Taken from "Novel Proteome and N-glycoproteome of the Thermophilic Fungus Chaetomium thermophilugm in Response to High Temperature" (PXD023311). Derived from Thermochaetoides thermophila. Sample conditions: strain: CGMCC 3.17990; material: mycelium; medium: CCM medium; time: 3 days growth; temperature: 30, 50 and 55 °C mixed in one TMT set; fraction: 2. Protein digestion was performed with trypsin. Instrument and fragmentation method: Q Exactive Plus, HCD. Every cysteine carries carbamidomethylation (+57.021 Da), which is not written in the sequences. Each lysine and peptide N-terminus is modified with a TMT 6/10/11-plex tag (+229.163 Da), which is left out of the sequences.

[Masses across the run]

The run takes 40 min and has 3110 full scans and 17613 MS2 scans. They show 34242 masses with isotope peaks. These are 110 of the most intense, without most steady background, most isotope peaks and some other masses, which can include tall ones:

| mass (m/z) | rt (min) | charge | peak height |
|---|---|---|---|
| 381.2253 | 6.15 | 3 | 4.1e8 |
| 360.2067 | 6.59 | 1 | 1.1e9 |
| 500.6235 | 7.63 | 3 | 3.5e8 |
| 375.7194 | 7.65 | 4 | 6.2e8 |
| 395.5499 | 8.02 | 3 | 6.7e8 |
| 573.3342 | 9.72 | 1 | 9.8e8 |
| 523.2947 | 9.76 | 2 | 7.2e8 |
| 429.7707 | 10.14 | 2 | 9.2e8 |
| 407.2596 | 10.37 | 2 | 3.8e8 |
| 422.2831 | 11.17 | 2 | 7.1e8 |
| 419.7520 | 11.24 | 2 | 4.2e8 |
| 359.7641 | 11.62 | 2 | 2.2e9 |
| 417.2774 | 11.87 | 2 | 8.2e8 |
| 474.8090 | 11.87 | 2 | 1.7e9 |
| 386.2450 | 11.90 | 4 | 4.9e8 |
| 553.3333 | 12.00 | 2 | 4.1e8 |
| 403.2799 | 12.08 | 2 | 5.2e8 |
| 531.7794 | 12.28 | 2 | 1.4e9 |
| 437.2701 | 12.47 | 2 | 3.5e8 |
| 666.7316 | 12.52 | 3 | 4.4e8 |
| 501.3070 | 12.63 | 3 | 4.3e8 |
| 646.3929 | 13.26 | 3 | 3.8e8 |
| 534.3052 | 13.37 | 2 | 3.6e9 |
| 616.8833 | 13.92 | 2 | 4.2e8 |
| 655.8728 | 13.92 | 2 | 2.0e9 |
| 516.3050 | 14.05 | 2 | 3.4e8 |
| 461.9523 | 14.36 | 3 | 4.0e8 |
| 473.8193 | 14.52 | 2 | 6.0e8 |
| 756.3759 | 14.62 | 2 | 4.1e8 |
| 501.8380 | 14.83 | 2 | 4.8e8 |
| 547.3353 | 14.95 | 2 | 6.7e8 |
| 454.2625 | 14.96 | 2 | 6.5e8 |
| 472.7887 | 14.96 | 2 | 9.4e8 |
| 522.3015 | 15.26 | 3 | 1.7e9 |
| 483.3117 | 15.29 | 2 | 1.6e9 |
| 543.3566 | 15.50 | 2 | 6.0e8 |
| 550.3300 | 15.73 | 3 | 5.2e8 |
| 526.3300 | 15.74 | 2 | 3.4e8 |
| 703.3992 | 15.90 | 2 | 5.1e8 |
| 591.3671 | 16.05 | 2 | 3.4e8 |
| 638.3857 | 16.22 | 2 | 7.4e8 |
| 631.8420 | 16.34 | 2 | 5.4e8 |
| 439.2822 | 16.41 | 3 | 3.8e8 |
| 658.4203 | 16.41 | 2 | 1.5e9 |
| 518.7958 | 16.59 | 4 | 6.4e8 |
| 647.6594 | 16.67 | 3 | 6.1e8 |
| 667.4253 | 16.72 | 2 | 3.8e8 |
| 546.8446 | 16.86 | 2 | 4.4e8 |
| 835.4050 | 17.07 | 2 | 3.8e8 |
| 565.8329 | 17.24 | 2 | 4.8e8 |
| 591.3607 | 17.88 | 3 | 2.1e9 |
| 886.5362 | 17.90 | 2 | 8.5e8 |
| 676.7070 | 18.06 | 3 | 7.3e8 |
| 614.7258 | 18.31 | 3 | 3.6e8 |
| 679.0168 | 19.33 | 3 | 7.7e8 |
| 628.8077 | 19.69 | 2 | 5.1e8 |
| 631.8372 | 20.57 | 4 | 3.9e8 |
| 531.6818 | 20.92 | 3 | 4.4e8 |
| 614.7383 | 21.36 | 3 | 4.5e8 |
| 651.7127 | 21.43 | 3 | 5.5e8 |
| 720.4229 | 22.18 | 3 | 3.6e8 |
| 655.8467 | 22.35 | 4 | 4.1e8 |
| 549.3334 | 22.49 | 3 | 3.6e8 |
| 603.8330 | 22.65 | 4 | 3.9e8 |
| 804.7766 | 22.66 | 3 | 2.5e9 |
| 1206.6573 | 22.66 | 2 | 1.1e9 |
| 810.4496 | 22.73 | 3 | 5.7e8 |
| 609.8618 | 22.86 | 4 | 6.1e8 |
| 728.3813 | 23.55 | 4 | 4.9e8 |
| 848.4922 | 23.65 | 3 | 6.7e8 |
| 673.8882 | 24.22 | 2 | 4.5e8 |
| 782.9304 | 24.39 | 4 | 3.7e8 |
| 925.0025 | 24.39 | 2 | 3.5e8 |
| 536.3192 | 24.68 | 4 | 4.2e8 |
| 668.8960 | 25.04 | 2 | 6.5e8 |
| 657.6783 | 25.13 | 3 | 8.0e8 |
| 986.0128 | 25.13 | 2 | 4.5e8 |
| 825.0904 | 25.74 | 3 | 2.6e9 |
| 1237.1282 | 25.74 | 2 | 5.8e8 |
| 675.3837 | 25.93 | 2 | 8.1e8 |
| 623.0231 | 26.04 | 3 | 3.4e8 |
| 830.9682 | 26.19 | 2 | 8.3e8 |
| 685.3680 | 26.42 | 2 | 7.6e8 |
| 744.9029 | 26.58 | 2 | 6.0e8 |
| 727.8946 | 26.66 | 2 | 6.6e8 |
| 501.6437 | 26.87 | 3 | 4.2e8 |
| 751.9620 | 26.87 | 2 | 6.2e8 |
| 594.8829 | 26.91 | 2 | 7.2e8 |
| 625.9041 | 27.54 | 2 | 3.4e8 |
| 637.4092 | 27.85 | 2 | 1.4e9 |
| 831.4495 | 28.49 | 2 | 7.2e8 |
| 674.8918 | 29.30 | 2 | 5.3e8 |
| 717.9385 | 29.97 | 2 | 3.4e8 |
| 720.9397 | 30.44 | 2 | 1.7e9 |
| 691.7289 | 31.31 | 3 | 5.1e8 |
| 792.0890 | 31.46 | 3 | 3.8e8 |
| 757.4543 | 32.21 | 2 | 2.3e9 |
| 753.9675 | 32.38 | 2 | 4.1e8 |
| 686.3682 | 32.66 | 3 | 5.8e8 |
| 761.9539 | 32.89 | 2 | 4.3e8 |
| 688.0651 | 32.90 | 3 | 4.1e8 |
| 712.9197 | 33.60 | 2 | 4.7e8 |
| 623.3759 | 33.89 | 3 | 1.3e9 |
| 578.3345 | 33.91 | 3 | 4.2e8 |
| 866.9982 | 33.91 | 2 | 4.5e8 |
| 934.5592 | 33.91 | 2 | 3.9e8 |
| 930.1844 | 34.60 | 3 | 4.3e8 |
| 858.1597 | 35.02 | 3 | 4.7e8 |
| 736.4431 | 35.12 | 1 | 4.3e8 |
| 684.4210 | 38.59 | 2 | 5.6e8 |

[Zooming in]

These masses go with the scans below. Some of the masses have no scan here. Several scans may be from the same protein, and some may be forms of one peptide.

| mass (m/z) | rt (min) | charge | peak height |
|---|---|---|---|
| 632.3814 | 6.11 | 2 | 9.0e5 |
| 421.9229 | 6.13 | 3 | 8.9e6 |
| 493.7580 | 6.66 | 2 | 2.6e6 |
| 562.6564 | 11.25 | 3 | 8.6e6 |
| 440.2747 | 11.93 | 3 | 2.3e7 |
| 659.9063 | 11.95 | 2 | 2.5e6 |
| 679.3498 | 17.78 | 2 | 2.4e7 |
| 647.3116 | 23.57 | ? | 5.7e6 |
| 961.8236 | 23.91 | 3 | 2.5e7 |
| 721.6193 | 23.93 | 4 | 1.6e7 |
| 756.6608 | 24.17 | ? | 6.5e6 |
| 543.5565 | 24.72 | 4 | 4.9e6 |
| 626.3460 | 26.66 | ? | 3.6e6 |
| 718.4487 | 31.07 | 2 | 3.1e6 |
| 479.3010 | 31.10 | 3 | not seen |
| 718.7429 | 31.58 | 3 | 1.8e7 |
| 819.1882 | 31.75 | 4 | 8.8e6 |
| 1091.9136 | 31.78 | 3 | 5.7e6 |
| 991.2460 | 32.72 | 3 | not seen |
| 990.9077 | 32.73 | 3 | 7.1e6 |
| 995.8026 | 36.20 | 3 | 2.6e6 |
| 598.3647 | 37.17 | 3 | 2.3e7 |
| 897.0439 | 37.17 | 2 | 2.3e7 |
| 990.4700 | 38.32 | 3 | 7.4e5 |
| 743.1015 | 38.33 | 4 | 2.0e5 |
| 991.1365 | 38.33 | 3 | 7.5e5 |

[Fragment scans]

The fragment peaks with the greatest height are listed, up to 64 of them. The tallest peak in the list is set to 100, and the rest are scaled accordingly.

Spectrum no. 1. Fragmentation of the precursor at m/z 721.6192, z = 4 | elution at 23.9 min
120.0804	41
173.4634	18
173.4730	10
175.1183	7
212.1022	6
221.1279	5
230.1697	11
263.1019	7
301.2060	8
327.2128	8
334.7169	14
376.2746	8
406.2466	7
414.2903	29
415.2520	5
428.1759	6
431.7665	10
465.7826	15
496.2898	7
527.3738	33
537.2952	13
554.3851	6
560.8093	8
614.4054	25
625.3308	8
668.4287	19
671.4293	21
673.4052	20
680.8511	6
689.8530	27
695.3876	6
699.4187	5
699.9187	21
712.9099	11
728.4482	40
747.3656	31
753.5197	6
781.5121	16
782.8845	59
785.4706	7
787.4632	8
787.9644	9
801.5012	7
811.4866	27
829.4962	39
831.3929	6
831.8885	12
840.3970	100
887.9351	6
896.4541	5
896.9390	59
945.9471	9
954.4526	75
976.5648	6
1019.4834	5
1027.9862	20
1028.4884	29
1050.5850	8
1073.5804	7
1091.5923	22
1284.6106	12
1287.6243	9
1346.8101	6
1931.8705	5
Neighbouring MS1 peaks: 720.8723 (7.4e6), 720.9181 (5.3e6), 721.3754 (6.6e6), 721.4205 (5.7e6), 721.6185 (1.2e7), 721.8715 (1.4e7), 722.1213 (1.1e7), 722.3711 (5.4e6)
Putative peptide: AIISGGTFDLDADEEEEKQTTR 0.99
Peak annotations: 840.3970 = y12²⁺; 954.4526 = y14²⁺; 896.9390 = y13²⁺; 782.8845 = y11²⁺; 120.0804 = imm. F; 728.4482 = b6; 829.4962 = b7; 527.3738 = b3; 747.3656 = y10²⁺; 414.2903 = b2; 1028.4884 = y15²⁺ isotope; 689.8530 = y9²⁺; 811.4866 = b7-H2O; 614.4054 = b4; 1091.5923 = b9; 671.4293 = b5; 1027.9862 = y15²⁺; 831.8885 = y12-NH3²⁺; 230.1697 = cleaved tag; 431.7665 = y5²⁺; 945.9471 = y14-NH3²⁺; 560.8093 = y7²⁺; 301.2060 = b1; 625.3308 = y8²⁺; 801.5012 = a7; 263.1019 = int. FD; 496.2898 = y6²⁺; 175.1183 = y1; 1073.5804 = b9-H2O; 680.8511 = y9-H2O²⁺; 976.5648 = b8; 831.3929 = y12-H2O²⁺; 887.9351 = y13-H2O²⁺

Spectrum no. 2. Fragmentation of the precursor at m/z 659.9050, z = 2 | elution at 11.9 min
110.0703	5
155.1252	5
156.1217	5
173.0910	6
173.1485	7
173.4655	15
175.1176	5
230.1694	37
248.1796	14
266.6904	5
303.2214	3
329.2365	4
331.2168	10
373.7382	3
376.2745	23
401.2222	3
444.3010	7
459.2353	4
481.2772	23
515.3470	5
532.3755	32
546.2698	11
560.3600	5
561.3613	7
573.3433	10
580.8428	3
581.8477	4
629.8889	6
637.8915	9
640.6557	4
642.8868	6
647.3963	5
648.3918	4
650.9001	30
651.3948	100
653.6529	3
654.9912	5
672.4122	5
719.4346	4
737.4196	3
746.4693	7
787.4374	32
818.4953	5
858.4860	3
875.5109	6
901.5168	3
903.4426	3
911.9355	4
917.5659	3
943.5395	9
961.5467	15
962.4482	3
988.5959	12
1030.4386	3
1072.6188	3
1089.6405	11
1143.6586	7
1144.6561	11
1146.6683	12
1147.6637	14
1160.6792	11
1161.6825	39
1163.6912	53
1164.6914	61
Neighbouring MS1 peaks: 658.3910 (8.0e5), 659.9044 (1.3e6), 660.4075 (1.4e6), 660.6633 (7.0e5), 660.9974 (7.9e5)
Putative peptide: TIEVDRK 0.99
Peak annotations: 651.3948 = prec-NH3²⁺; 230.1694 = cleaved tag; 787.4374 = b5; 532.3755 = y2; 650.9001 = prec-H2O²⁺; 376.2745 = y1; 988.5959 = y6; 573.3433 = b3; 331.2168 = b1; 943.5395 = b6; 444.3010 = b2; 746.4693 = y4; 875.5109 = y5; 647.3963 = y3; 672.4122 = b4; 515.3470 = y2-NH3; 373.7382 = y4²⁺; 858.4860 = y5-NH3; 303.2214 = a1

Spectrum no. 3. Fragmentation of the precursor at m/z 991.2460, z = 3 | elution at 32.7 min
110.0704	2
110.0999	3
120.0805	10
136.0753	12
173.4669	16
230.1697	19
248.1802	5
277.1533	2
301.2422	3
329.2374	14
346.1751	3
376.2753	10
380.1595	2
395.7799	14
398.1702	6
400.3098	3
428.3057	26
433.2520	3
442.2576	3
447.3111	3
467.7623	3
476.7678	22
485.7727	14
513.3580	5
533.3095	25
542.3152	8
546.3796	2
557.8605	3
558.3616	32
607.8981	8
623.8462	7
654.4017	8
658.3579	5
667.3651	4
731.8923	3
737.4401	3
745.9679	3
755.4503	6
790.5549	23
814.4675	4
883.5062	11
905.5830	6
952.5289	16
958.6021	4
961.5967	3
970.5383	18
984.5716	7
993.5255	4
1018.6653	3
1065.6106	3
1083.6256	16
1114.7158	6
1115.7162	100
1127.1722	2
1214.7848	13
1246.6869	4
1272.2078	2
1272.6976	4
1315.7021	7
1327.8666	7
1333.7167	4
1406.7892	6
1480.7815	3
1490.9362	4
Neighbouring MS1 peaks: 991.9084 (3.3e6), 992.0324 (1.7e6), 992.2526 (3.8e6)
Putative peptide: VVPETQSIYSFYLVPLDGKK isolated at M+1 0.99
Peak annotations: 1115.7162 = y6; 558.3616 = y6²⁺; 428.3057 = b2; 790.5549 = y3; 230.1697 = cleaved tag; 970.5383 = b7; 952.5289 = b7-H2O; 1083.6256 = b8; 395.7799 = y3²⁺; 329.2374 = b1; 1214.7848 = y7; 136.0753 = imm. Y; 883.5062 = b6; 376.2753 = y1; 120.0805 = imm. F; 654.4017 = b4; 607.8981 = y7²⁺; 1315.7021 = b10-H2O; 1327.8666 = y8; 755.4503 = b5; 905.5830 = y4; 398.1702 = int. YSF; 1333.7167 = b10; 1246.6869 = b9; 1490.9362 = y9; 400.3098 = a2; 1018.6653 = y5; 301.2422 = a1; 1065.6106 = b8-H2O; 745.9679 = y9²⁺; 737.4401 = b5-H2O; 1480.7815 = b11; 1272.2078 = y18²⁺; 277.1533 = int. IY; 380.1595 = int. YSF-H2O

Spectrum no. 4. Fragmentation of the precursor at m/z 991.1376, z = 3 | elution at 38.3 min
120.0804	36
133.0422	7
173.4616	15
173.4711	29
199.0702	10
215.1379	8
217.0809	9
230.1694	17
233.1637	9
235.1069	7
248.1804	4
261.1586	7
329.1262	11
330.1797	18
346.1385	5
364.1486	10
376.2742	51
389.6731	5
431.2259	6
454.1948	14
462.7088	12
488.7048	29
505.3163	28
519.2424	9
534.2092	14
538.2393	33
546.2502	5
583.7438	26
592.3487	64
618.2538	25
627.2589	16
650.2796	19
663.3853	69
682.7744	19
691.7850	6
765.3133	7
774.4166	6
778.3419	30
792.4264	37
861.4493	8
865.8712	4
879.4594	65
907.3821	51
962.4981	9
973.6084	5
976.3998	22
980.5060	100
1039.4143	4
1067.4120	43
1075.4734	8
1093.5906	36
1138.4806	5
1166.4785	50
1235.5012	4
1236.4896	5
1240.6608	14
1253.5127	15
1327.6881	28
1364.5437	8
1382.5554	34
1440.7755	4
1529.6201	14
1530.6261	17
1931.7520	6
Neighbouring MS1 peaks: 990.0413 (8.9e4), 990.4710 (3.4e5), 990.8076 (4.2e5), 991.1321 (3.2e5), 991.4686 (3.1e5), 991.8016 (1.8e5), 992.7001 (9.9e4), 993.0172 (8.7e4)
Putative peptide: ECMQECVSEFISFITSEASEK isolated at M+2 0.99
Peak annotations: 980.5060 = y7; 663.3853 = y4; 879.4594 = y6; 592.3487 = y3; 907.3821 = b5; 376.2742 = y1; 1166.4785 = b7; 1067.4120 = b6; 792.4264 = y5; 120.0804 = imm. F; 1093.5906 = y8; 1382.5554 = b9; 778.3419 = b4; 1327.6881 = y10; 505.3163 = y2; 650.2796 = b3; 230.1694 = cleaved tag; 1530.6261 = b10 isotope; 1253.5127 = b8; 1240.6608 = y9; 1529.6201 = b10; 364.1486 = int. SEF; 199.0702 = int. SE-H2O; 962.4981 = y7-H2O; 217.0809 = int. SE; 519.2424 = b2; 233.1637 = int. FI-CO; 861.4493 = y6-H2O; 215.1379 = int. IT; 1364.5437 = b9-H2O; 235.1069 = int. SF; 261.1586 = int. FI; 133.0422 = imm. C(cam); 774.4166 = y5-H2O; 431.2259 = y6-H2O²⁺; 1236.4896 = b8-NH3; 1138.4806 = a7; 346.1385 = int. SEF-H2O; 1440.7755 = y11; 1039.4143 = a6; 1235.5012 = b8-H2O

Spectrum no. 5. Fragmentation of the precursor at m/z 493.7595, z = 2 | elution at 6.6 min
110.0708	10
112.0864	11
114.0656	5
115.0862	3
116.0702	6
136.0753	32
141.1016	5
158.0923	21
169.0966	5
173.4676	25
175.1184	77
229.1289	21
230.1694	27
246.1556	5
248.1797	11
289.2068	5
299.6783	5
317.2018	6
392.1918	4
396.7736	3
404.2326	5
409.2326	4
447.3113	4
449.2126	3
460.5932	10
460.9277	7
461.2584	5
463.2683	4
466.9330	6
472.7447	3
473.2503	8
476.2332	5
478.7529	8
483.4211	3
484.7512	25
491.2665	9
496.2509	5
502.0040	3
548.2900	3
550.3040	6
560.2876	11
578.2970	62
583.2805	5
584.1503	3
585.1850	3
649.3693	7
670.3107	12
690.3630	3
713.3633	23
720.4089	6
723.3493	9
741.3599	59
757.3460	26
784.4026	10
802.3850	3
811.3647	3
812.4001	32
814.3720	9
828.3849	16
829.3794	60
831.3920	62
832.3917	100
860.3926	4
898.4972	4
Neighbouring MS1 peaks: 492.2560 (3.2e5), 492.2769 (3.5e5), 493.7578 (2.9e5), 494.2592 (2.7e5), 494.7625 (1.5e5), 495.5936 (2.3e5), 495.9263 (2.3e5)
Putative peptide: SSSSYAR 0.99
Peak annotations: 175.1184 = y1; 578.2970 = b4; 741.3599 = b5; 812.4001 = b6; 136.0753 = imm. Y; 230.1694 = cleaved tag; 484.7512 = prec-H2O²⁺; 713.3633 = a5; 229.1289 = y2-NH3; 158.0923 = y1-NH3; 670.3107 = y6; 560.2876 = b4-H2O; 112.0864 = imm. R-NH3; 784.4026 = a6; 723.3493 = b5-H2O; 491.2665 = b3; 473.2503 = b3-H2O; 550.3040 = a4; 317.2018 = b1; 289.2068 = a1; 246.1556 = y2; 404.2326 = b2; 583.2805 = y5; 496.2509 = y4; 392.1918 = y3-NH3; 463.2683 = a3

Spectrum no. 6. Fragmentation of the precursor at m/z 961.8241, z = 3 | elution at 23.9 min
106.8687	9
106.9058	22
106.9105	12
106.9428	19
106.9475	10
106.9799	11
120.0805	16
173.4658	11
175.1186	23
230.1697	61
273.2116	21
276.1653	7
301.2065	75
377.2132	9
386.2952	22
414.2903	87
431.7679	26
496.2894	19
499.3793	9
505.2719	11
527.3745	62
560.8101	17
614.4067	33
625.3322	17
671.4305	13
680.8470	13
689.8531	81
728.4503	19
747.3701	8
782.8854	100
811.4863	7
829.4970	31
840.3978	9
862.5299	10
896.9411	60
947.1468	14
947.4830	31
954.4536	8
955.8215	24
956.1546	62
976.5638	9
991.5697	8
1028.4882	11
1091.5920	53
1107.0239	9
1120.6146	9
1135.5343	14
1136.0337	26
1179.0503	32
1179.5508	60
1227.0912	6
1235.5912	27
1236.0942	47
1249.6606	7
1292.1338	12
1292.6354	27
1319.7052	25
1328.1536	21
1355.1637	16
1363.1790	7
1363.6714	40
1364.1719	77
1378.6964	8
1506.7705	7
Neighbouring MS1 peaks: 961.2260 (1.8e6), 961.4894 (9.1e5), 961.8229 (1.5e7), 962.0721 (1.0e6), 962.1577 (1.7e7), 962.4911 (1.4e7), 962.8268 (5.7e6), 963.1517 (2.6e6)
The same neutral mass as scan 1, in a different charge state and at about the same time. Recurring here: that scan's y7²⁺, y8²⁺, y9²⁺, y10²⁺, y11²⁺, y12²⁺, y13²⁺ and y14²⁺.
Putative peptide: AIISGGTFDLDADEEEEKQTTR 0.99
Peak annotations: 782.8854 = y11²⁺; 414.2903 = b2; 689.8531 = y9²⁺; 301.2065 = b1; 527.3745 = b3; 956.1546 = prec-NH3³⁺; 230.1697 = cleaved tag; 896.9411 = y13²⁺; 1179.5508 = y19²⁺ isotope; 1091.5920 = b9; 1236.0942 = y20²⁺ isotope; 614.4067 = b4; 1179.0503 = y19²⁺; 829.4970 = b7; 1235.5912 = y20²⁺; 1292.6354 = y21²⁺ isotope; 1136.0337 = y18²⁺ isotope; 431.7679 = y5²⁺; 1319.7052 = b11; 955.8215 = prec-H2O³⁺; 175.1186 = y1; 386.2952 = a2; 273.2116 = a1; 496.2894 = y6²⁺; 728.4503 = b6; 625.3322 = y8²⁺; 560.8101 = y7²⁺; 120.0805 = imm. F; 1135.5343 = y18²⁺; 671.4305 = b5; 680.8470 = y9-H2O²⁺; 1292.1338 = y21²⁺; 505.2719 = y4; 862.5299 = y5; 976.5638 = b8; 377.2132 = y3; 840.3978 = y12²⁺; 1120.6146 = y7; 499.3793 = a3; 1107.0239 = y17²⁺; 991.5697 = y6; 954.4536 = y14²⁺; 747.3701 = y10²⁺; 1378.6964 = y9; 276.1653 = y2; 811.4863 = b7-H2O; 1249.6606 = y8

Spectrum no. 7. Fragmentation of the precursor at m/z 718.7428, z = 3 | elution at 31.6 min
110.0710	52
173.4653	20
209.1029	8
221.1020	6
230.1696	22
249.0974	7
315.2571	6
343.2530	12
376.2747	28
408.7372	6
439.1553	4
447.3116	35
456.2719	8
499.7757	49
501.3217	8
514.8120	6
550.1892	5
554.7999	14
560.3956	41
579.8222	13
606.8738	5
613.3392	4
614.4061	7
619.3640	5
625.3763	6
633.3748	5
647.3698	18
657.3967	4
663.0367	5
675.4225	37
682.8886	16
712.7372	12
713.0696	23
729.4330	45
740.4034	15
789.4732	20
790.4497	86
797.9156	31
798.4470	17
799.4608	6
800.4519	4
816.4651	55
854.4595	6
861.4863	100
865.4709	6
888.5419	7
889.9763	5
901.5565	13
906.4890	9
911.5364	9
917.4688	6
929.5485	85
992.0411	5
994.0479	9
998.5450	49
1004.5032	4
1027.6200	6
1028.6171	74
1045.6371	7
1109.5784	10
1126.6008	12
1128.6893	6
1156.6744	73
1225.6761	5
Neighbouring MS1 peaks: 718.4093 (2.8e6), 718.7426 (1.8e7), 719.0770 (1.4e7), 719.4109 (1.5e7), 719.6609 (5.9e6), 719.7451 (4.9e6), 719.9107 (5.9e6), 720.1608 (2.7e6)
Putative peptide: IGTLDSLVQHADDLAK 0.99
Peak annotations: 861.4863 = y6; 790.4497 = y5; 929.5485 = b7; 1028.6171 = b8; 1156.6744 = b9; 816.4651 = b6; 110.0710 = imm. H; 499.7757 = y7²⁺; 998.5450 = y7; 729.4330 = b5; 560.3956 = y3; 675.4225 = y4; 447.3116 = y2; 797.9156 = b13²⁺; 376.2747 = y1; 713.0696 = prec-NH3³⁺; 230.1696 = cleaved tag; 647.3698 = b10²⁺; 798.4470 = b6-H2O; 682.8886 = b11²⁺; 740.4034 = b12²⁺; 554.7999 = y8-H2O²⁺; 901.5565 = a7; 712.7372 = prec-H2O³⁺; 1126.6008 = y8; 343.2530 = b1; 1109.5784 = y8-NH3; 911.5364 = b7-H2O; 906.4890 = y15²⁺; 501.3217 = b3; 209.1029 = int. HA; 614.4061 = b4; 854.4595 = b14²⁺; 315.2571 = a1; 1225.6761 = y9; 889.9763 = b15²⁺; 613.3392 = y9²⁺; 439.1553 = int. HADD

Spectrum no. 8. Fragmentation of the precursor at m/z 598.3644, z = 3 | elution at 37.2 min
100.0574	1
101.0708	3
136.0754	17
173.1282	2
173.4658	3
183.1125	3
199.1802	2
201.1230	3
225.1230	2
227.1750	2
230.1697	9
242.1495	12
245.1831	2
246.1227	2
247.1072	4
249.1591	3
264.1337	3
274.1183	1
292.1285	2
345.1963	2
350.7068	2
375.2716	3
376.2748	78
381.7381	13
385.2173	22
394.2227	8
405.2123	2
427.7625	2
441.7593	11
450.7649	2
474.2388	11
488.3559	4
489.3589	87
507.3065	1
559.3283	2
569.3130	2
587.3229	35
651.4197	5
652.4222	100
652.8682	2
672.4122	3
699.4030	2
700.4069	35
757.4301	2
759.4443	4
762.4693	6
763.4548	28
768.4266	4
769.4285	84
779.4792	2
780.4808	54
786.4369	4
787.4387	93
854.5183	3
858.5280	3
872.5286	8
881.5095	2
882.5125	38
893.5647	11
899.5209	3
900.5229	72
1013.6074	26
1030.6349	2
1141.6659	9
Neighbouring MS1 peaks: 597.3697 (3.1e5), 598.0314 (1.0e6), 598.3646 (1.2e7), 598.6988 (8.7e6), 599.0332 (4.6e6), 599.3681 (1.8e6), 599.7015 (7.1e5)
Putative peptide: DELLSLLQYLK 0.99
Peak annotations: 652.4222 = y3; 787.4387 = b5; 489.3589 = y2; 769.4285 = b5-H2O; 376.2748 = y1; 900.5229 = b6; 780.4808 = y4; 882.5125 = b6-H2O; 700.4069 = b4; 587.3229 = b3; 763.4548 = y4-NH3; 1013.6074 = b7; 136.0754 = imm. Y; 242.1495 = int. LQ; 893.5647 = y5; 474.2388 = b2; 1141.6659 = b8; 230.1697 = cleaved tag; 872.5286 = a6; 762.4693 = y4-H2O; 651.4197 = y9-H2O²⁺; 759.4443 = a5; 264.1337 = int. QY-CO; 183.1125 = int. LS-H2O; 101.0708 = imm. Q; 672.4122 = a4; 201.1230 = int. LS; 199.1802 = int. LL-CO; 227.1750 = int. LL; 245.1831 = y2²⁺; 559.3283 = a3; 173.1282 = int. LS-CO; 292.1285 = int. QY; 345.1963 = b1; 405.2123 = int. LQY; 569.3130 = b3-H2O

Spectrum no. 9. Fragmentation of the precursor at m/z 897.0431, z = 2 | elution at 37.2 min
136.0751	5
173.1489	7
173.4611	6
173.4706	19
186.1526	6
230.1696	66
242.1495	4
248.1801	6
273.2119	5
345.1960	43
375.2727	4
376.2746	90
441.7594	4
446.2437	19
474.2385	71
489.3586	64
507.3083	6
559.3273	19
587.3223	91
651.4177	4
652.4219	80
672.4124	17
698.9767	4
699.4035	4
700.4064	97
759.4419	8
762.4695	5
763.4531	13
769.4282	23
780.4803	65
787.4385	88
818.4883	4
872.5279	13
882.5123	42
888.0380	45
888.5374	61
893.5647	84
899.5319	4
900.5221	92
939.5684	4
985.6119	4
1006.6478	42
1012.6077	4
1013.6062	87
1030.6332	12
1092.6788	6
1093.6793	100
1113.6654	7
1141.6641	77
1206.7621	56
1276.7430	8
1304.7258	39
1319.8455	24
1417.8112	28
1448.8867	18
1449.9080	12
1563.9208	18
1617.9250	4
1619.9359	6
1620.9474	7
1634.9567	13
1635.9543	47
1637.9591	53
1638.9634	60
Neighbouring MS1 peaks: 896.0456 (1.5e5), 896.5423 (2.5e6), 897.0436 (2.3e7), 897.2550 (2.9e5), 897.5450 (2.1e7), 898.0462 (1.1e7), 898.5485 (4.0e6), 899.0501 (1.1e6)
Same neutral mass as scan 8, at another charge and at about the same time. The peaks in common include that scan's b6, b7, b8, y1, y2, y3, y4 and y5.
Putative peptide: DELLSLLQYLK 0.99
Peak annotations: 1093.6793 = y7; 700.4064 = b4; 900.5221 = b6; 587.3223 = b3; 376.2746 = y1; 787.4385 = b5; 1013.6062 = b7; 893.5647 = y5; 652.4219 = y3; 1141.6641 = b8; 474.2385 = b2; 230.1696 = cleaved tag; 780.4803 = y4; 489.3586 = y2; 888.5374 = prec-NH3²⁺; 1206.7621 = y8; 888.0380 = prec-H2O²⁺; 345.1960 = b1; 1006.6478 = y6; 882.5123 = b6-H2O; 1304.7258 = b9; 1417.8112 = b10; 1319.8455 = y9; 769.4282 = b5-H2O; 446.2437 = a2; 559.3273 = a3; 1448.8867 = y10; 672.4124 = a4; 763.4531 = y4-NH3; 872.5279 = a6; 759.4419 = a5; 1113.6654 = a8; 762.4695 = y4-H2O; 136.0751 = imm. Y; 242.1495 = int. LQ; 985.6119 = a7; 651.4177 = y9-H2O²⁺

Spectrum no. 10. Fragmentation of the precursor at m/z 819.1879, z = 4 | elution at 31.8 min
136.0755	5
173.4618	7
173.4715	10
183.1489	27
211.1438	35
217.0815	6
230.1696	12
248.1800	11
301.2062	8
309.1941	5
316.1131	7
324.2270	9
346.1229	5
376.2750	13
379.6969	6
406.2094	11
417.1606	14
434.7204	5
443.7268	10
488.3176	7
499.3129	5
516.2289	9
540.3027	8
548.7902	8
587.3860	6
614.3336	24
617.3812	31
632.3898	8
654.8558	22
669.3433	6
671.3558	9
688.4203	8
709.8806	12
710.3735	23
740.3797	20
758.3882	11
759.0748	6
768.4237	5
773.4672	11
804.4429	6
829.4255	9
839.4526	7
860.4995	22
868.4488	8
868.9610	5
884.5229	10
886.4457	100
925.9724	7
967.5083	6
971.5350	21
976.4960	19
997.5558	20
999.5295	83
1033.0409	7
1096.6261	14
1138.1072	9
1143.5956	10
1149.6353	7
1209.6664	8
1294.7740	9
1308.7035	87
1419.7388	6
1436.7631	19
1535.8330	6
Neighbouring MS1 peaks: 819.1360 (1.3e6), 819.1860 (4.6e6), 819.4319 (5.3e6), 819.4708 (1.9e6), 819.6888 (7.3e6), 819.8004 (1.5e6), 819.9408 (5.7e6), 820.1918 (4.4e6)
Putative peptide: APTN(+0.98)GSAGLPLITDEAVQPDVHSWVVITR 0.98
Peak annotations: 886.4457 = b8; 1308.7035 = y11; 999.5295 = b9; 211.1438 = int. LP; 183.1489 = int. LP-CO; 614.3336 = b4; 710.3735 = y12-NH3²⁺; 654.8558 = y11²⁺; 860.4995 = y7; 971.5350 = a9; 740.3797 = b6-H2O; 997.5558 = y8; 1436.7631 = y12; 976.4960 = y17²⁺; 417.1606 = int. TDEA; 1096.6261 = y9; 709.8806 = y12-H2O²⁺; 230.1696 = cleaved tag; 773.4672 = y6; 758.3882 = b6; 671.3558 = b5; 1138.1072 = y20²⁺; 324.2270 = int. LPL; 829.4255 = b7; 540.3027 = y9-NH3²⁺; 301.2062 = b1; 1209.6664 = b11; 1033.0409 = y18²⁺; 839.4526 = y23³⁺; 316.1131 = int. DEA; 925.9724 = y16²⁺; 488.3176 = y4; 1419.7388 = y12-NH3; 1535.8330 = y13; 587.3860 = y5; 669.3433 = int. PLITDE; 759.0748 = y20³⁺; 217.0815 = int. TN(+0.98); 346.1229 = int. TDE; 768.4237 = y13²⁺

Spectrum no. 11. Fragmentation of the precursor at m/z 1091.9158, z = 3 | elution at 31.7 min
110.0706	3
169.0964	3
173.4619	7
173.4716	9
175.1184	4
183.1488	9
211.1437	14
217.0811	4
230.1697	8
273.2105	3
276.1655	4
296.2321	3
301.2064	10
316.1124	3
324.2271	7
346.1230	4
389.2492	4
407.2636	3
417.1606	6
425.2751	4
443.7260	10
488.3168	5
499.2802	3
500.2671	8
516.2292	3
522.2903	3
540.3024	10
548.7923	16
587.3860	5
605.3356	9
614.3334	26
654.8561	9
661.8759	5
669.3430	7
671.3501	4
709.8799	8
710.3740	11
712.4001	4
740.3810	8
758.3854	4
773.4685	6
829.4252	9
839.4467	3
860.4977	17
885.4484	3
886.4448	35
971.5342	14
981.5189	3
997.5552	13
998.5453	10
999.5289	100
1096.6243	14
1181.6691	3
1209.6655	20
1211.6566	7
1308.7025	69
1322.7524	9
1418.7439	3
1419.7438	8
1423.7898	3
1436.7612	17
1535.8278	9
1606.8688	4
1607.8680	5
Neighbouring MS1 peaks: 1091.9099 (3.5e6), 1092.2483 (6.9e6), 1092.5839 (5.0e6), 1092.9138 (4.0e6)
The same neutral mass as scan 10, at another charge and at about the same time. The peaks in common include that scan's y6, y7, y8, y9, y11, y11²⁺, y12 and y13.
Putative peptide: APTN(+0.98)GSAGLPLITDEAVQPDVHSWVVITR 0.95
Peak annotations: 999.5289 = b9; 1308.7025 = y11; 886.4448 = b8; 614.3334 = b4; 1209.6655 = b11; 860.4977 = y7; 1436.7612 = y12; 1096.6243 = y9; 971.5342 = a9; 211.1437 = int. LP; 997.5552 = y8; 710.3740 = y12-NH3²⁺; 540.3024 = y9-NH3²⁺; 301.2064 = b1; 829.4252 = b7; 654.8561 = y11²⁺; 183.1488 = int. LP-CO; 1322.7524 = b12; 1535.8278 = y13; 740.3810 = b6-H2O; 1419.7438 = y12-NH3; 709.8799 = y12-H2O²⁺; 230.1697 = cleaved tag; 324.2271 = int. LPL; 669.3430 = int. PLITDE; 1211.6566 = y10; 417.1606 = int. TDEA; 773.4685 = y6; 587.3860 = y5; 488.3168 = y4; 1607.8680 = y14 isotope; 425.2751 = int. PLIT; 217.0811 = int. TN(+0.98); 346.1230 = int. TDE; 389.2492 = y3; 175.1184 = y1; 671.3501 = b5; 758.3854 = b6; 1606.8688 = y14; 276.1655 = y2; 110.0706 = imm. H; 981.5189 = b9-H2O; 273.2105 = a1; 316.1124 = int. DEA; 499.2802 = y8²⁺; 1418.7439 = y12-H2O; 1181.6691 = a11; 1423.7898 = b13

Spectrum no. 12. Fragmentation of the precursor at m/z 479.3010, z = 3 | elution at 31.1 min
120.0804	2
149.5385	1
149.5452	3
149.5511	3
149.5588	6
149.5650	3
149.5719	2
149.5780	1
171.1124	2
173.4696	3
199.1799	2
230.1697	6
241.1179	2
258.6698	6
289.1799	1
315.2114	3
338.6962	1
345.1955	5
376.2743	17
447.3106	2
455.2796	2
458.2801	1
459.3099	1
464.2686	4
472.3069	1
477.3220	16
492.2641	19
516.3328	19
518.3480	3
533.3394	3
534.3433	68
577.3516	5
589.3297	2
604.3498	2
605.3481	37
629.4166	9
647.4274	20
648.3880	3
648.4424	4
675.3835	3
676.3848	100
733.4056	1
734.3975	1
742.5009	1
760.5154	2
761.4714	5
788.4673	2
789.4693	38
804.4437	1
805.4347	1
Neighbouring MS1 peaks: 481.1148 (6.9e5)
Putative peptide: DFIAIIGTK 0.99
Peak annotations: 676.3848 = b4; 534.3433 = y3; 789.4693 = b5; 605.3481 = b3; 647.4274 = y4; 492.2641 = b2; 516.3328 = y3-H2O; 376.2743 = y1; 477.3220 = y2; 629.4166 = y4-H2O; 230.1697 = cleaved tag; 258.6698 = y3-H2O²⁺; 577.3516 = a3; 345.1955 = b1; 761.4714 = a5; 464.2686 = a2; 648.3880 = a4; 315.2114 = y4-H2O²⁺; 171.1124 = int. IG; 760.5154 = y5; 120.0804 = imm. F; 742.5009 = y5-H2O; 459.3099 = y2-H2O

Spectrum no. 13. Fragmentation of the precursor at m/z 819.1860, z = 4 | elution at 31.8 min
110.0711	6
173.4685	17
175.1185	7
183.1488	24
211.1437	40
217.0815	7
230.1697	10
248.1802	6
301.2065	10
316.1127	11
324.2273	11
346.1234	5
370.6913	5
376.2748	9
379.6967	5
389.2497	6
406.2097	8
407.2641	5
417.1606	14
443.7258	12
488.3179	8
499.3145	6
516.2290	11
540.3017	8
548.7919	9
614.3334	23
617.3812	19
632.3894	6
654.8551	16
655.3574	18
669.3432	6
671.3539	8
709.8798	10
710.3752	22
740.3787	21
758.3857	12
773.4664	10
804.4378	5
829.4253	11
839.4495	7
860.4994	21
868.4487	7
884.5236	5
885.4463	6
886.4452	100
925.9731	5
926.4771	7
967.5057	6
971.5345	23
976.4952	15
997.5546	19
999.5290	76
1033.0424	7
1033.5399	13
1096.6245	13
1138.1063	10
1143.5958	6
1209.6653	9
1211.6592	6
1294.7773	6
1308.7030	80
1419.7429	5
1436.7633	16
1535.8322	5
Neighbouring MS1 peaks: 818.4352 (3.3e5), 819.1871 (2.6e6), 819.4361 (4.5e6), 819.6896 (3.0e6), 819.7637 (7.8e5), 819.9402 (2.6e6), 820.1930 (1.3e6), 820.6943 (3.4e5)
The same precursor as scan 10 and at about the same time. Recurring here: that scan's y11²⁺, y12, y13, y16²⁺, y17²⁺, y18²⁺, y20²⁺ and y23³⁺.
Putative peptide: APTN(+0.98)GSAGLPLITDEAVQPDVHSWVVITR 0.98
Peak annotations: 886.4452 = b8; 1308.7030 = y11; 999.5290 = b9; 211.1437 = int. LP; 183.1488 = int. LP-CO; 614.3334 = b4; 971.5345 = a9; 710.3752 = y12-NH3²⁺; 860.4994 = y7; 740.3787 = b6-H2O; 997.5546 = y8; 655.3574 = y11²⁺ isotope; 1436.7633 = y12; 654.8551 = y11²⁺; 976.4952 = y17²⁺; 417.1606 = int. TDEA; 1033.5399 = y18²⁺ isotope; 1096.6245 = y9; 758.3857 = b6; 316.1127 = int. DEA; 829.4253 = b7; 324.2273 = int. LPL; 1138.1063 = y20²⁺; 709.8798 = y12-H2O²⁺; 301.2065 = b1; 230.1697 = cleaved tag; 773.4664 = y6; 1209.6653 = b11; 671.3539 = b5; 488.3179 = y4; 540.3017 = y9-NH3²⁺; 926.4771 = y16²⁺ isotope; 217.0815 = int. TN(+0.98); 175.1185 = y1; 1033.0424 = y18²⁺; 839.4495 = y23³⁺; 389.2497 = y3; 110.0711 = imm. H; 669.3432 = int. PLITDE; 1211.6592 = y10; 1419.7429 = y12-NH3; 346.1234 = int. TDE; 1535.8322 = y13; 925.9731 = y16²⁺

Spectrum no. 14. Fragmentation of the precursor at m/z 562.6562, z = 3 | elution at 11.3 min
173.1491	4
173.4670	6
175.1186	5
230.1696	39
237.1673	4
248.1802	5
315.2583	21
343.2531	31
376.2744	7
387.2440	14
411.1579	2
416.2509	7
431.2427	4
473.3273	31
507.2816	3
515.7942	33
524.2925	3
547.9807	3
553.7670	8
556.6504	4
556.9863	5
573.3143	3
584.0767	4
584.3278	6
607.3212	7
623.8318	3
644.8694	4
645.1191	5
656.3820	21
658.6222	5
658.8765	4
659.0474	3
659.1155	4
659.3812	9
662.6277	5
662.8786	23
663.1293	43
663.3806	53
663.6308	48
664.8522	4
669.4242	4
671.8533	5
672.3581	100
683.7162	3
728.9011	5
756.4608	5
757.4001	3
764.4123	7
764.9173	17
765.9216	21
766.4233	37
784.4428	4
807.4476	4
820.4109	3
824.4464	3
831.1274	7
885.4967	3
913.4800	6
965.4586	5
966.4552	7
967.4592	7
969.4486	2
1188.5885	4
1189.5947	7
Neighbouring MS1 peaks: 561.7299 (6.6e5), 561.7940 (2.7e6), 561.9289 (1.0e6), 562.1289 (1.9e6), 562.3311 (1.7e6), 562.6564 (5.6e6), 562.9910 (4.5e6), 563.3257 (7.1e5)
Putative peptide: IPTDQESGRPK 0.99
Peak annotations: 672.3581 = y10²⁺; 230.1696 = cleaved tag; 766.4233 = b5-H2O; 515.7942 = y7²⁺; 473.3273 = y2; 343.2531 = b1; 656.3820 = b4; 315.2583 = a1; 387.2440 = y5²⁺; 376.2744 = y1; 607.3212 = b9²⁺; 913.4800 = b6; 556.9863 = prec-NH3³⁺; 756.4608 = y5-NH3; 237.1673 = y2²⁺; 784.4428 = b5; 556.6504 = prec-H2O³⁺; 669.4242 = y4-NH3; 623.8318 = y9²⁺; 885.4967 = y6-NH3; 507.2816 = y7-NH3²⁺

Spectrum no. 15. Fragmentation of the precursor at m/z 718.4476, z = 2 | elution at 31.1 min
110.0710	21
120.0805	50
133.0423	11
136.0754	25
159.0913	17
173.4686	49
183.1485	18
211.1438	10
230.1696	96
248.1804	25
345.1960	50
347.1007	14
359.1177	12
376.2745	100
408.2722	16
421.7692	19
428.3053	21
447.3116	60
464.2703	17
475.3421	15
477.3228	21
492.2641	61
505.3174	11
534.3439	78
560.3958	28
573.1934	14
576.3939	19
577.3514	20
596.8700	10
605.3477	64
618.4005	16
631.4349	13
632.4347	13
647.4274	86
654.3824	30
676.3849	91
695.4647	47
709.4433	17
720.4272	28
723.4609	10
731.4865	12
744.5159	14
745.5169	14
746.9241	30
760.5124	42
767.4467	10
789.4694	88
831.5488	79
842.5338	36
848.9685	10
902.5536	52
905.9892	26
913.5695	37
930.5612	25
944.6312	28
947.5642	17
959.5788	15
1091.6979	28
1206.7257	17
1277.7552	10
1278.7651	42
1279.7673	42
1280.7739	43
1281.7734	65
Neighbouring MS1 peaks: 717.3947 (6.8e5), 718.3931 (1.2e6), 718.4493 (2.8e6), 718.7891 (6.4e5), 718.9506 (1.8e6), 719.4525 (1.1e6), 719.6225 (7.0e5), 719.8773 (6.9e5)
Same neutral mass as scan 12, at another charge and at about the same time. The peaks in common include that scan's b3, b4, b5, y1, y2, y3, y4 and y5.
Putative peptide: DFIAIIGTK 0.99
Peak annotations: 376.2745 = y1; 230.1696 = cleaved tag; 676.3849 = b4; 789.4694 = b5; 647.4274 = y4; 831.5488 = y6; 534.3439 = y3; 605.3477 = b3; 492.2641 = b2; 902.5536 = b6; 345.1960 = b1; 120.0805 = imm. F; 760.5124 = y5; 1091.6979 = y8; 944.6312 = y7; 477.3228 = y2; 577.3514 = a3; 464.2703 = a2; 709.4433 = prec-H2O²⁺; 959.5788 = b7

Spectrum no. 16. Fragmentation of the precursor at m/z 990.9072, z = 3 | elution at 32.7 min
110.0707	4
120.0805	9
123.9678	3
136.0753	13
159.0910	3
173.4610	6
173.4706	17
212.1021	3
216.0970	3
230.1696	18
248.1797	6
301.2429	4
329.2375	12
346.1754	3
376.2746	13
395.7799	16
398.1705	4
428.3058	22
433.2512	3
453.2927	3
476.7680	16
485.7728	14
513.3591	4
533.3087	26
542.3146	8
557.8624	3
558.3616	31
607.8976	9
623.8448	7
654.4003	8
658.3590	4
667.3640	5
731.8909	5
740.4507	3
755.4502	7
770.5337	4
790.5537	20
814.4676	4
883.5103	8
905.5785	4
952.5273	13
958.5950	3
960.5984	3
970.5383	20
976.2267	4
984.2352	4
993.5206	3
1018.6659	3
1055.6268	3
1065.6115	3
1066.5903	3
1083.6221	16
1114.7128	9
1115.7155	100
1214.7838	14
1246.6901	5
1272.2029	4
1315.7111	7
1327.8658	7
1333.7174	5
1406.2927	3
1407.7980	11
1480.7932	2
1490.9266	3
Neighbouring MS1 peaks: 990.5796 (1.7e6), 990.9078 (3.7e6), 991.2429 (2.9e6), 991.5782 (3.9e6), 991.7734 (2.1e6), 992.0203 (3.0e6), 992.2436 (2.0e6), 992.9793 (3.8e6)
Putative peptide: VVPETQSIYSFYLVPLDGKK 0.99
Peak annotations: 1115.7155 = y6; 558.3616 = y6²⁺; 428.3058 = b2; 970.5383 = b7; 790.5537 = y3; 230.1696 = cleaved tag; 1083.6221 = b8; 395.7799 = y3²⁺; 1214.7838 = y7; 952.5273 = b7-H2O; 136.0753 = imm. Y; 376.2746 = y1; 329.2375 = b1; 607.8976 = y7²⁺; 120.0805 = imm. F; 883.5103 = b6; 654.4003 = b4; 1315.7111 = b10-H2O; 755.4502 = b5; 1327.8658 = y8; 1246.6901 = b9; 1333.7174 = b10; 905.5785 = y4; 1272.2029 = y18²⁺; 301.2429 = a1; 398.1705 = int. YSF; 1065.6115 = b8-H2O; 453.2927 = y4²⁺; 1018.6659 = y5; 1490.9266 = y9; 1066.5903 = b8-NH3; 740.4507 = int. PLDGK; 1055.6268 = a8; 216.0970 = int. QS; 1480.7932 = b11

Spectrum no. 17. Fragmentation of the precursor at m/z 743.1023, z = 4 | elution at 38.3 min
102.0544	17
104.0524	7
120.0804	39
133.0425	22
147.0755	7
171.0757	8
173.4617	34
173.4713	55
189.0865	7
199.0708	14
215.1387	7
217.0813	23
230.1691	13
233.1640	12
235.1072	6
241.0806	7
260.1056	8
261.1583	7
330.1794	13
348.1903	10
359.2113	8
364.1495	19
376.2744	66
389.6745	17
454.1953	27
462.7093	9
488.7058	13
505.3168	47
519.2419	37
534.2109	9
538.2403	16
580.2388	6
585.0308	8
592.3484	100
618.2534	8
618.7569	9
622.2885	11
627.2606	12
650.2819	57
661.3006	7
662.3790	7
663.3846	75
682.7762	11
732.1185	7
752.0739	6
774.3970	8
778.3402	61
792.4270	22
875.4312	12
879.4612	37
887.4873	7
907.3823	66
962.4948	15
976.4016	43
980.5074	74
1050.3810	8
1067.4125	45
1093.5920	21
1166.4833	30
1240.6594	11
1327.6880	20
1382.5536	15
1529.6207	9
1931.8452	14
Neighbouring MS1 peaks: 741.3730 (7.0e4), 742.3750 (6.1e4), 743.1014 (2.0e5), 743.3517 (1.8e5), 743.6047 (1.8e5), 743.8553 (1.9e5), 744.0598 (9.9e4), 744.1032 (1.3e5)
Putative peptide: ECMQECVSEFISFITSEASEK 0.99
Peak annotations: 592.3484 = y3; 663.3846 = y4; 980.5074 = y7; 907.3823 = b5; 376.2744 = y1; 778.3402 = b4; 650.2819 = b3; 505.3168 = y2; 1067.4125 = b6; 120.0804 = imm. F; 879.4612 = y6; 519.2419 = b2; 1166.4833 = b7; 217.0813 = int. SE; 133.0425 = imm. C(cam); 792.4270 = y5; 1093.5920 = y8; 1327.6880 = y10; 364.1495 = int. SEF; 102.0544 = imm. E; 1382.5536 = b9; 962.4948 = y7-H2O; 199.0708 = int. SE-H2O; 330.1794 = int. FIS-H2O; 230.1691 = cleaved tag; 233.1640 = int. FI-CO; 1240.6594 = y9; 622.2885 = a3; 348.1903 = int. FIS; 1529.6207 = b10; 359.2113 = b1; 1050.3810 = b6-NH3; 260.1056 = int. MQ; 171.0757 = int. TS-H2O; 189.0865 = int. TS; 215.1387 = int. IT; 261.1583 = int. FI; 104.0524 = imm. M; 235.1072 = int. SF

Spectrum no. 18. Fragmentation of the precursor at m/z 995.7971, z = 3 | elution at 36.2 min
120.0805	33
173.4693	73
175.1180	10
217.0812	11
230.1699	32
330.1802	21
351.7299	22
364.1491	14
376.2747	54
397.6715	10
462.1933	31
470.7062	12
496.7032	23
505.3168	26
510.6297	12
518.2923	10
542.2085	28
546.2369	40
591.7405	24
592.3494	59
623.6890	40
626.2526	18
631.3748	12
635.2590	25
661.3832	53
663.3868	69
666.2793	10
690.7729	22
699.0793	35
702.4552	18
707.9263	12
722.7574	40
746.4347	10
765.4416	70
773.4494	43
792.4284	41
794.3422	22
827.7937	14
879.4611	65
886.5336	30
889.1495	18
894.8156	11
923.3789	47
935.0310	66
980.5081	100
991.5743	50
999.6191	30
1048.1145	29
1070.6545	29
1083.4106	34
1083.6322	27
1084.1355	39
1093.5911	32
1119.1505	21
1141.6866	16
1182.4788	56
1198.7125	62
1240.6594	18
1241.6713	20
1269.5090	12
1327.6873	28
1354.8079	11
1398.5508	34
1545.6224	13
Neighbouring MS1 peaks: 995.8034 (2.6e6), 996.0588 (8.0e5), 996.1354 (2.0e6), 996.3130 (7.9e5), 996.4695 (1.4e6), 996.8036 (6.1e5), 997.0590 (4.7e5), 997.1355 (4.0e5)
Against scan 17, the neutral mass is about 15.99 Da heavier. Recurring here: scan 17's y3, y4, y5, y6, y7, y8, y9 and y10. Moved by the same mass: scan 17's b3 to 666.2793, b4 to 794.3422, b5 to 923.3789, b6 to 1083.4106, b7 to 1182.4788.
Putative peptide: ECM(+15.99)QECVSEFISFITSEASEK 0.99
Peak annotations: 980.5081 = y7; 663.3868 = y4; 879.4611 = y6; 592.3494 = y3; 1182.4788 = b7; 376.2747 = y1; 923.3789 = b5; 792.4284 = y5; 1083.4106 = b6; 1398.5508 = b9; 120.0805 = imm. F; 1093.5911 = y8; 230.1699 = cleaved tag; 1327.6873 = y10; 505.3168 = y2; 794.3422 = b4; 1241.6713 = y9 isotope; 1240.6594 = y9; 364.1491 = int. SEF; 1545.6224 = b10; 1269.5090 = b8; 666.2793 = b3
Another precursor seems to contribute: KDPKEEDPIEILAAEDGSGVGAALIAALTLER (4+), giving 175.1180 = y1; 518.2923 = y4; 631.3748 = y5; 702.4552 = b2; 773.4494 = y7; 886.5336 = y8; 999.6191 = y9; 1070.6545 = y10; 1141.6866 = y11; 1198.7125 = y12; 1354.8079 = y14

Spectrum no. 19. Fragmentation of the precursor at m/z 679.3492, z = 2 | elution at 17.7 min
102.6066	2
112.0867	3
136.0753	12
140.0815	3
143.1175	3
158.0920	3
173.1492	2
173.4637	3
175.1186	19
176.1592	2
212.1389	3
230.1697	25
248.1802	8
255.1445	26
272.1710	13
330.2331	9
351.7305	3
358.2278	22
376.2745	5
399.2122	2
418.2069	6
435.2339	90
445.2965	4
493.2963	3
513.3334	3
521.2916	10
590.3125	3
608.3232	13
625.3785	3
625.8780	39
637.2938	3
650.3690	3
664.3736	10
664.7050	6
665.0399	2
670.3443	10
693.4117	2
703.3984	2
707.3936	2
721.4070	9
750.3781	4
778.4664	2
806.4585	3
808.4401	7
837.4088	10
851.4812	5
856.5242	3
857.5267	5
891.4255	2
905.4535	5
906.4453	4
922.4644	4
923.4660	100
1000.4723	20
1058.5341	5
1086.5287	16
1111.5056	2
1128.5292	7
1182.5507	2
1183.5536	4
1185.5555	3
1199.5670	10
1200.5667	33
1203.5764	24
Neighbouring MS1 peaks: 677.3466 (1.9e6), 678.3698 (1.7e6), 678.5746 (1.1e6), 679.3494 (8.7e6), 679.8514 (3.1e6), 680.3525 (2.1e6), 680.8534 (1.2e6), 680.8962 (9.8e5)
Putative peptide: QYSLSDYPR 0.99
Peak annotations: 923.4660 = b6; 435.2339 = y3; 255.1445 = y2-NH3; 230.1697 = cleaved tag; 358.2278 = b1; 1000.4723 = y8; 175.1186 = y1; 1086.5287 = b7; 272.1710 = y2; 608.3232 = b3; 136.0753 = imm. Y; 670.3443 = prec-H2O²⁺; 521.2916 = b2; 837.4088 = y7; 330.2331 = a1; 721.4070 = b4; 808.4401 = b5; 418.2069 = y3-NH3; 1058.5341 = a7; 905.4535 = b6-H2O; 906.4453 = b6-NH3; 750.3781 = y6; 637.2938 = y5; 493.2963 = a2; 158.0920 = y1-NH3; 590.3125 = b3-H2O; 112.0867 = imm. R-NH3; 693.4117 = a4; 703.3984 = b4-H2O

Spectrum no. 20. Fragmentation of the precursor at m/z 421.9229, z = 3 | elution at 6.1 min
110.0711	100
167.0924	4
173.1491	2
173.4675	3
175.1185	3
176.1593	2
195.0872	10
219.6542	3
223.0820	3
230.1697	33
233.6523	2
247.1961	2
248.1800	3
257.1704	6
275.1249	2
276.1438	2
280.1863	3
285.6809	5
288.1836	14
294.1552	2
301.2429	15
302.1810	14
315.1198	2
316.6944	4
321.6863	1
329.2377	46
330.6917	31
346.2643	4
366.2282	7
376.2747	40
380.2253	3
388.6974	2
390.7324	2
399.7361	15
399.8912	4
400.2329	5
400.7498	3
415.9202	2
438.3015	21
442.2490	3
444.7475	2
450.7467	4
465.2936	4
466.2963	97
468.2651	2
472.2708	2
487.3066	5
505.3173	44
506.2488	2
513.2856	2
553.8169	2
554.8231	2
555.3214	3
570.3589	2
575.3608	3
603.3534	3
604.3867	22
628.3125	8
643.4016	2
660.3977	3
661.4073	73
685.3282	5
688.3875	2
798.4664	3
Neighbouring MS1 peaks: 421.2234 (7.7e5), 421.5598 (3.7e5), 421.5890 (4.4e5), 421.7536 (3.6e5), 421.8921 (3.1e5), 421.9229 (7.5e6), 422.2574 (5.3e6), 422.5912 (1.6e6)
Putative peptide: VHHGVEK 0.99
Peak annotations: 110.0711 = imm. H; 466.2963 = b2; 661.4073 = y4; 329.2377 = b1; 505.3173 = y2; 376.2747 = y1; 230.1697 = cleaved tag; 330.6917 = b4²⁺; 604.3867 = y3; 438.3015 = a2; 399.7361 = y5²⁺; 301.2429 = a1; 302.1810 = b3²⁺; 195.0872 = int. HG; 487.3066 = y2-H2O; 167.0924 = int. HG-CO; 798.4664 = y5; 603.3534 = b3; 380.2253 = b5²⁺; 575.3608 = a3; 415.9202 = prec-H2O³⁺; 294.1552 = int. HGV; 444.7475 = b6²⁺; 390.7324 = y5-H2O²⁺; 643.4016 = y4-H2O; 233.6523 = b2²⁺; 468.2651 = y6²⁺; 275.1249 = int. HH; 321.6863 = b4-H2O²⁺

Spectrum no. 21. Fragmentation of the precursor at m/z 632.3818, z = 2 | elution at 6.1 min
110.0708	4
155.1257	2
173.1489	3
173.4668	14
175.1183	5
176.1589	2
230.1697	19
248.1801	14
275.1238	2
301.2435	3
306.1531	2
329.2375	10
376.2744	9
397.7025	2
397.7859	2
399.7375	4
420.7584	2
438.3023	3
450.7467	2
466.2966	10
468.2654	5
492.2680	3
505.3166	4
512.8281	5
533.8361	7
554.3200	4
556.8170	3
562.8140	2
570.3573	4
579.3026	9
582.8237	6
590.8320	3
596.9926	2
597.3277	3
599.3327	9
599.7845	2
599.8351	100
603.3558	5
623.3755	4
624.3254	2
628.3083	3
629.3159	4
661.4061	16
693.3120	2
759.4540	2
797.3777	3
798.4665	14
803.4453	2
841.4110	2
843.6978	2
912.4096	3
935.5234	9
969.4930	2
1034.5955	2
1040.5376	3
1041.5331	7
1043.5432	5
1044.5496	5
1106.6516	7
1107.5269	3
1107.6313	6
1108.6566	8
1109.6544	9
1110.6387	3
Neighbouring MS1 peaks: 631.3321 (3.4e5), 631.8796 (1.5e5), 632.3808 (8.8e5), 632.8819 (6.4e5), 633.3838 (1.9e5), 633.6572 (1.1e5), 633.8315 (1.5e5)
Same neutral mass as scan 20, in a different charge state and at about the same time. The peaks in common include that scan's b2, b3, y1, y2, y4, y5, y5²⁺ and y6²⁺.
Putative peptide: VHHGVEK 0.95
Peak annotations: 230.1697 = cleaved tag; 661.4061 = y4; 798.4665 = y5; 466.2966 = b2; 329.2375 = b1; 376.2744 = y1; 935.5234 = y6; 468.2654 = y6²⁺; 603.3558 = b3; 399.7375 = y5²⁺; 110.0708 = imm. H; 623.3755 = prec-H2O²⁺; 505.3166 = y2; 301.2435 = a1; 438.3023 = a2

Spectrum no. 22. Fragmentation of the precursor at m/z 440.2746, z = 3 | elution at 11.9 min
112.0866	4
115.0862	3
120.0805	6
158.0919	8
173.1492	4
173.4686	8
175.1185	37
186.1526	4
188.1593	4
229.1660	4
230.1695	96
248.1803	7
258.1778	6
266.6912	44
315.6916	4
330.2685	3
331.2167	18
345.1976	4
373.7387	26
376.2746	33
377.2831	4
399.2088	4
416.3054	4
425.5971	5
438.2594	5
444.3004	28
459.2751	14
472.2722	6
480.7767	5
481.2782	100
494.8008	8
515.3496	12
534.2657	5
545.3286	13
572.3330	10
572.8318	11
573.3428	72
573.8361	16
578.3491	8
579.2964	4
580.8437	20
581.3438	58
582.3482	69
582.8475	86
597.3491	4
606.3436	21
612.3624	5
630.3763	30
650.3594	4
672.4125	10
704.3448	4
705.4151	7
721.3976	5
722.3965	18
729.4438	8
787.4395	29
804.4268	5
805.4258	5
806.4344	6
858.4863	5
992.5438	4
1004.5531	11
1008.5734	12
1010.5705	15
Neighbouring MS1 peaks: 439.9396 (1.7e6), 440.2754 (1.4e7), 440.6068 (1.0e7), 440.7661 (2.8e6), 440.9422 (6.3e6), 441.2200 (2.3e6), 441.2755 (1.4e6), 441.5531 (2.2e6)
Same neutral mass as scan 2, in a different charge state and at about the same time. Recurring here: scan 2's b1, b2, b3, b4, b5, y1 and y4²⁺.
Putative peptide: TIEVDRK 0.99
Peak annotations: 230.1695 = cleaved tag; 573.3428 = b3; 266.6912 = y2²⁺; 376.2746 = y1; 630.3763 = y3-NH3; 787.4395 = b5; 444.3004 = b2; 373.7387 = y4²⁺; 331.2167 = b1; 515.3496 = y2-NH3; 672.4125 = b4; 729.4438 = y4-NH3; 494.8008 = y6²⁺; 472.2722 = b6²⁺; 258.1778 = y2-NH3²⁺; 858.4863 = y5-NH3; 438.2594 = y5²⁺; 315.6916 = y3-NH3²⁺; 416.3054 = a2; 112.0866 = imm. R-NH3

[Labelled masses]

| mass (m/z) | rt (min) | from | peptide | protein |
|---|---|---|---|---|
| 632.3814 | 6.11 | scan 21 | VHHGVEK | Putative SCP160 protein (G0S906) |
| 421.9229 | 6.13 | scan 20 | VHHGVEK | Putative SCP160 protein (G0S906) |
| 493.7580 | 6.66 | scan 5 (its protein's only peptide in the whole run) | SSSSYAR | J domain-containing protein (G0SD81) (rests on one peptide) |
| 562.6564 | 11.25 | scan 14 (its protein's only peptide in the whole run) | IPTDQESGRPK | RRM domain-containing protein (G0SEZ0) (rests on one peptide) |
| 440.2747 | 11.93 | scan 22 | TIEVDRK | Putative SCP160 protein (G0S906) |
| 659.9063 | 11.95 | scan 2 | TIEVDRK | Putative SCP160 protein (G0S906) |
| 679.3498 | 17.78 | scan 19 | QYSLSDYPR | nitric oxide dioxygenase (G0SCY1) |
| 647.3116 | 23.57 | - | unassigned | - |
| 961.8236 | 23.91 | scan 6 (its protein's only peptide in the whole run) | AIISGGTFDLDADEEEEKQTTR | Uncharacterized protein (G0RZD1) (rests on one peptide) |
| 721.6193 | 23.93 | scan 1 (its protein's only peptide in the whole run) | AIISGGTFDLDADEEEEKQTTR | Uncharacterized protein (G0RZD1) (rests on one peptide) |
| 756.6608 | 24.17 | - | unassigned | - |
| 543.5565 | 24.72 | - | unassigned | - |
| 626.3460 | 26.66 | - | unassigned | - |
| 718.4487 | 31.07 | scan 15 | DFIAIIGTK | Putative SCP160 protein (G0S906) |
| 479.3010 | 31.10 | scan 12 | DFIAIIGTK | Putative SCP160 protein (G0S906) |
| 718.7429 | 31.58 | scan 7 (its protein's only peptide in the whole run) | IGTLDSLVQHADDLAK | V-type proton ATPase subunit C (G0SEQ7) (rests on one peptide) |
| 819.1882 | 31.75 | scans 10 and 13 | APTN(+0.98)GSAGLPLITDEAVQPDVHSWVVITR | Putative SCP160 protein (G0S906) |
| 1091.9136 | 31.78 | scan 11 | APTN(+0.98)GSAGLPLITDEAVQPDVHSWVVITR | Putative SCP160 protein (G0S906) |
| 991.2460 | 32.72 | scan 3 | VVPETQSIYSFYLVPLDGKK isolated at M+1 | nitric oxide dioxygenase (G0SCY1) |
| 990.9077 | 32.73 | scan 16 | VVPETQSIYSFYLVPLDGKK | nitric oxide dioxygenase (G0SCY1) |
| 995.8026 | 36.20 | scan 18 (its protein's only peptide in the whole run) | ECM(+15.99)QECVSEFISFITSEASEK | Putative transcriptional activator hap3 protein (G0SBK8) (rests on one peptide) |
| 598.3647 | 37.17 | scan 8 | DELLSLLQYLK | Putative SCP160 protein (G0S906) |
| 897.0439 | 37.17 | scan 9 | DELLSLLQYLK | Putative SCP160 protein (G0S906) |
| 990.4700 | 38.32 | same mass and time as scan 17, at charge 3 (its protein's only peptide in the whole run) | ECMQECVSEFISFITSEASEK | Putative transcriptional activator hap3 protein (G0SBK8) (rests on one peptide) |
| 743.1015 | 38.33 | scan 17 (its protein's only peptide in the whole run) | ECMQECVSEFISFITSEASEK | Putative transcriptional activator hap3 protein (G0SBK8) (rests on one peptide) |
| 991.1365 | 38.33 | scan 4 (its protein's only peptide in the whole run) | ECMQECVSEFISFITSEASEK isolated at M+2 | Putative transcriptional activator hap3 protein (G0SBK8) (rests on one peptide) |

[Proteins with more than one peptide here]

- Scans 2, 8, 9, 10, 11, 12, 13, 15, 20, 21 and 22: 5 peptides of Putative SCP160 protein (CTHT_0044100, G0S906, Chaetomium thermophilum). These scans cover residues 201-209, 436-442, 847-857, 937-943 and 1135-1163 of its 1279 residues.
- Scans 3, 16 and 19: 2 peptides of nitric oxide dioxygenase (CTHT_0058780, G0SCY1, Chaetomium thermophilum). These scans cover residues 159-178 and 203-211 of its 414 residues.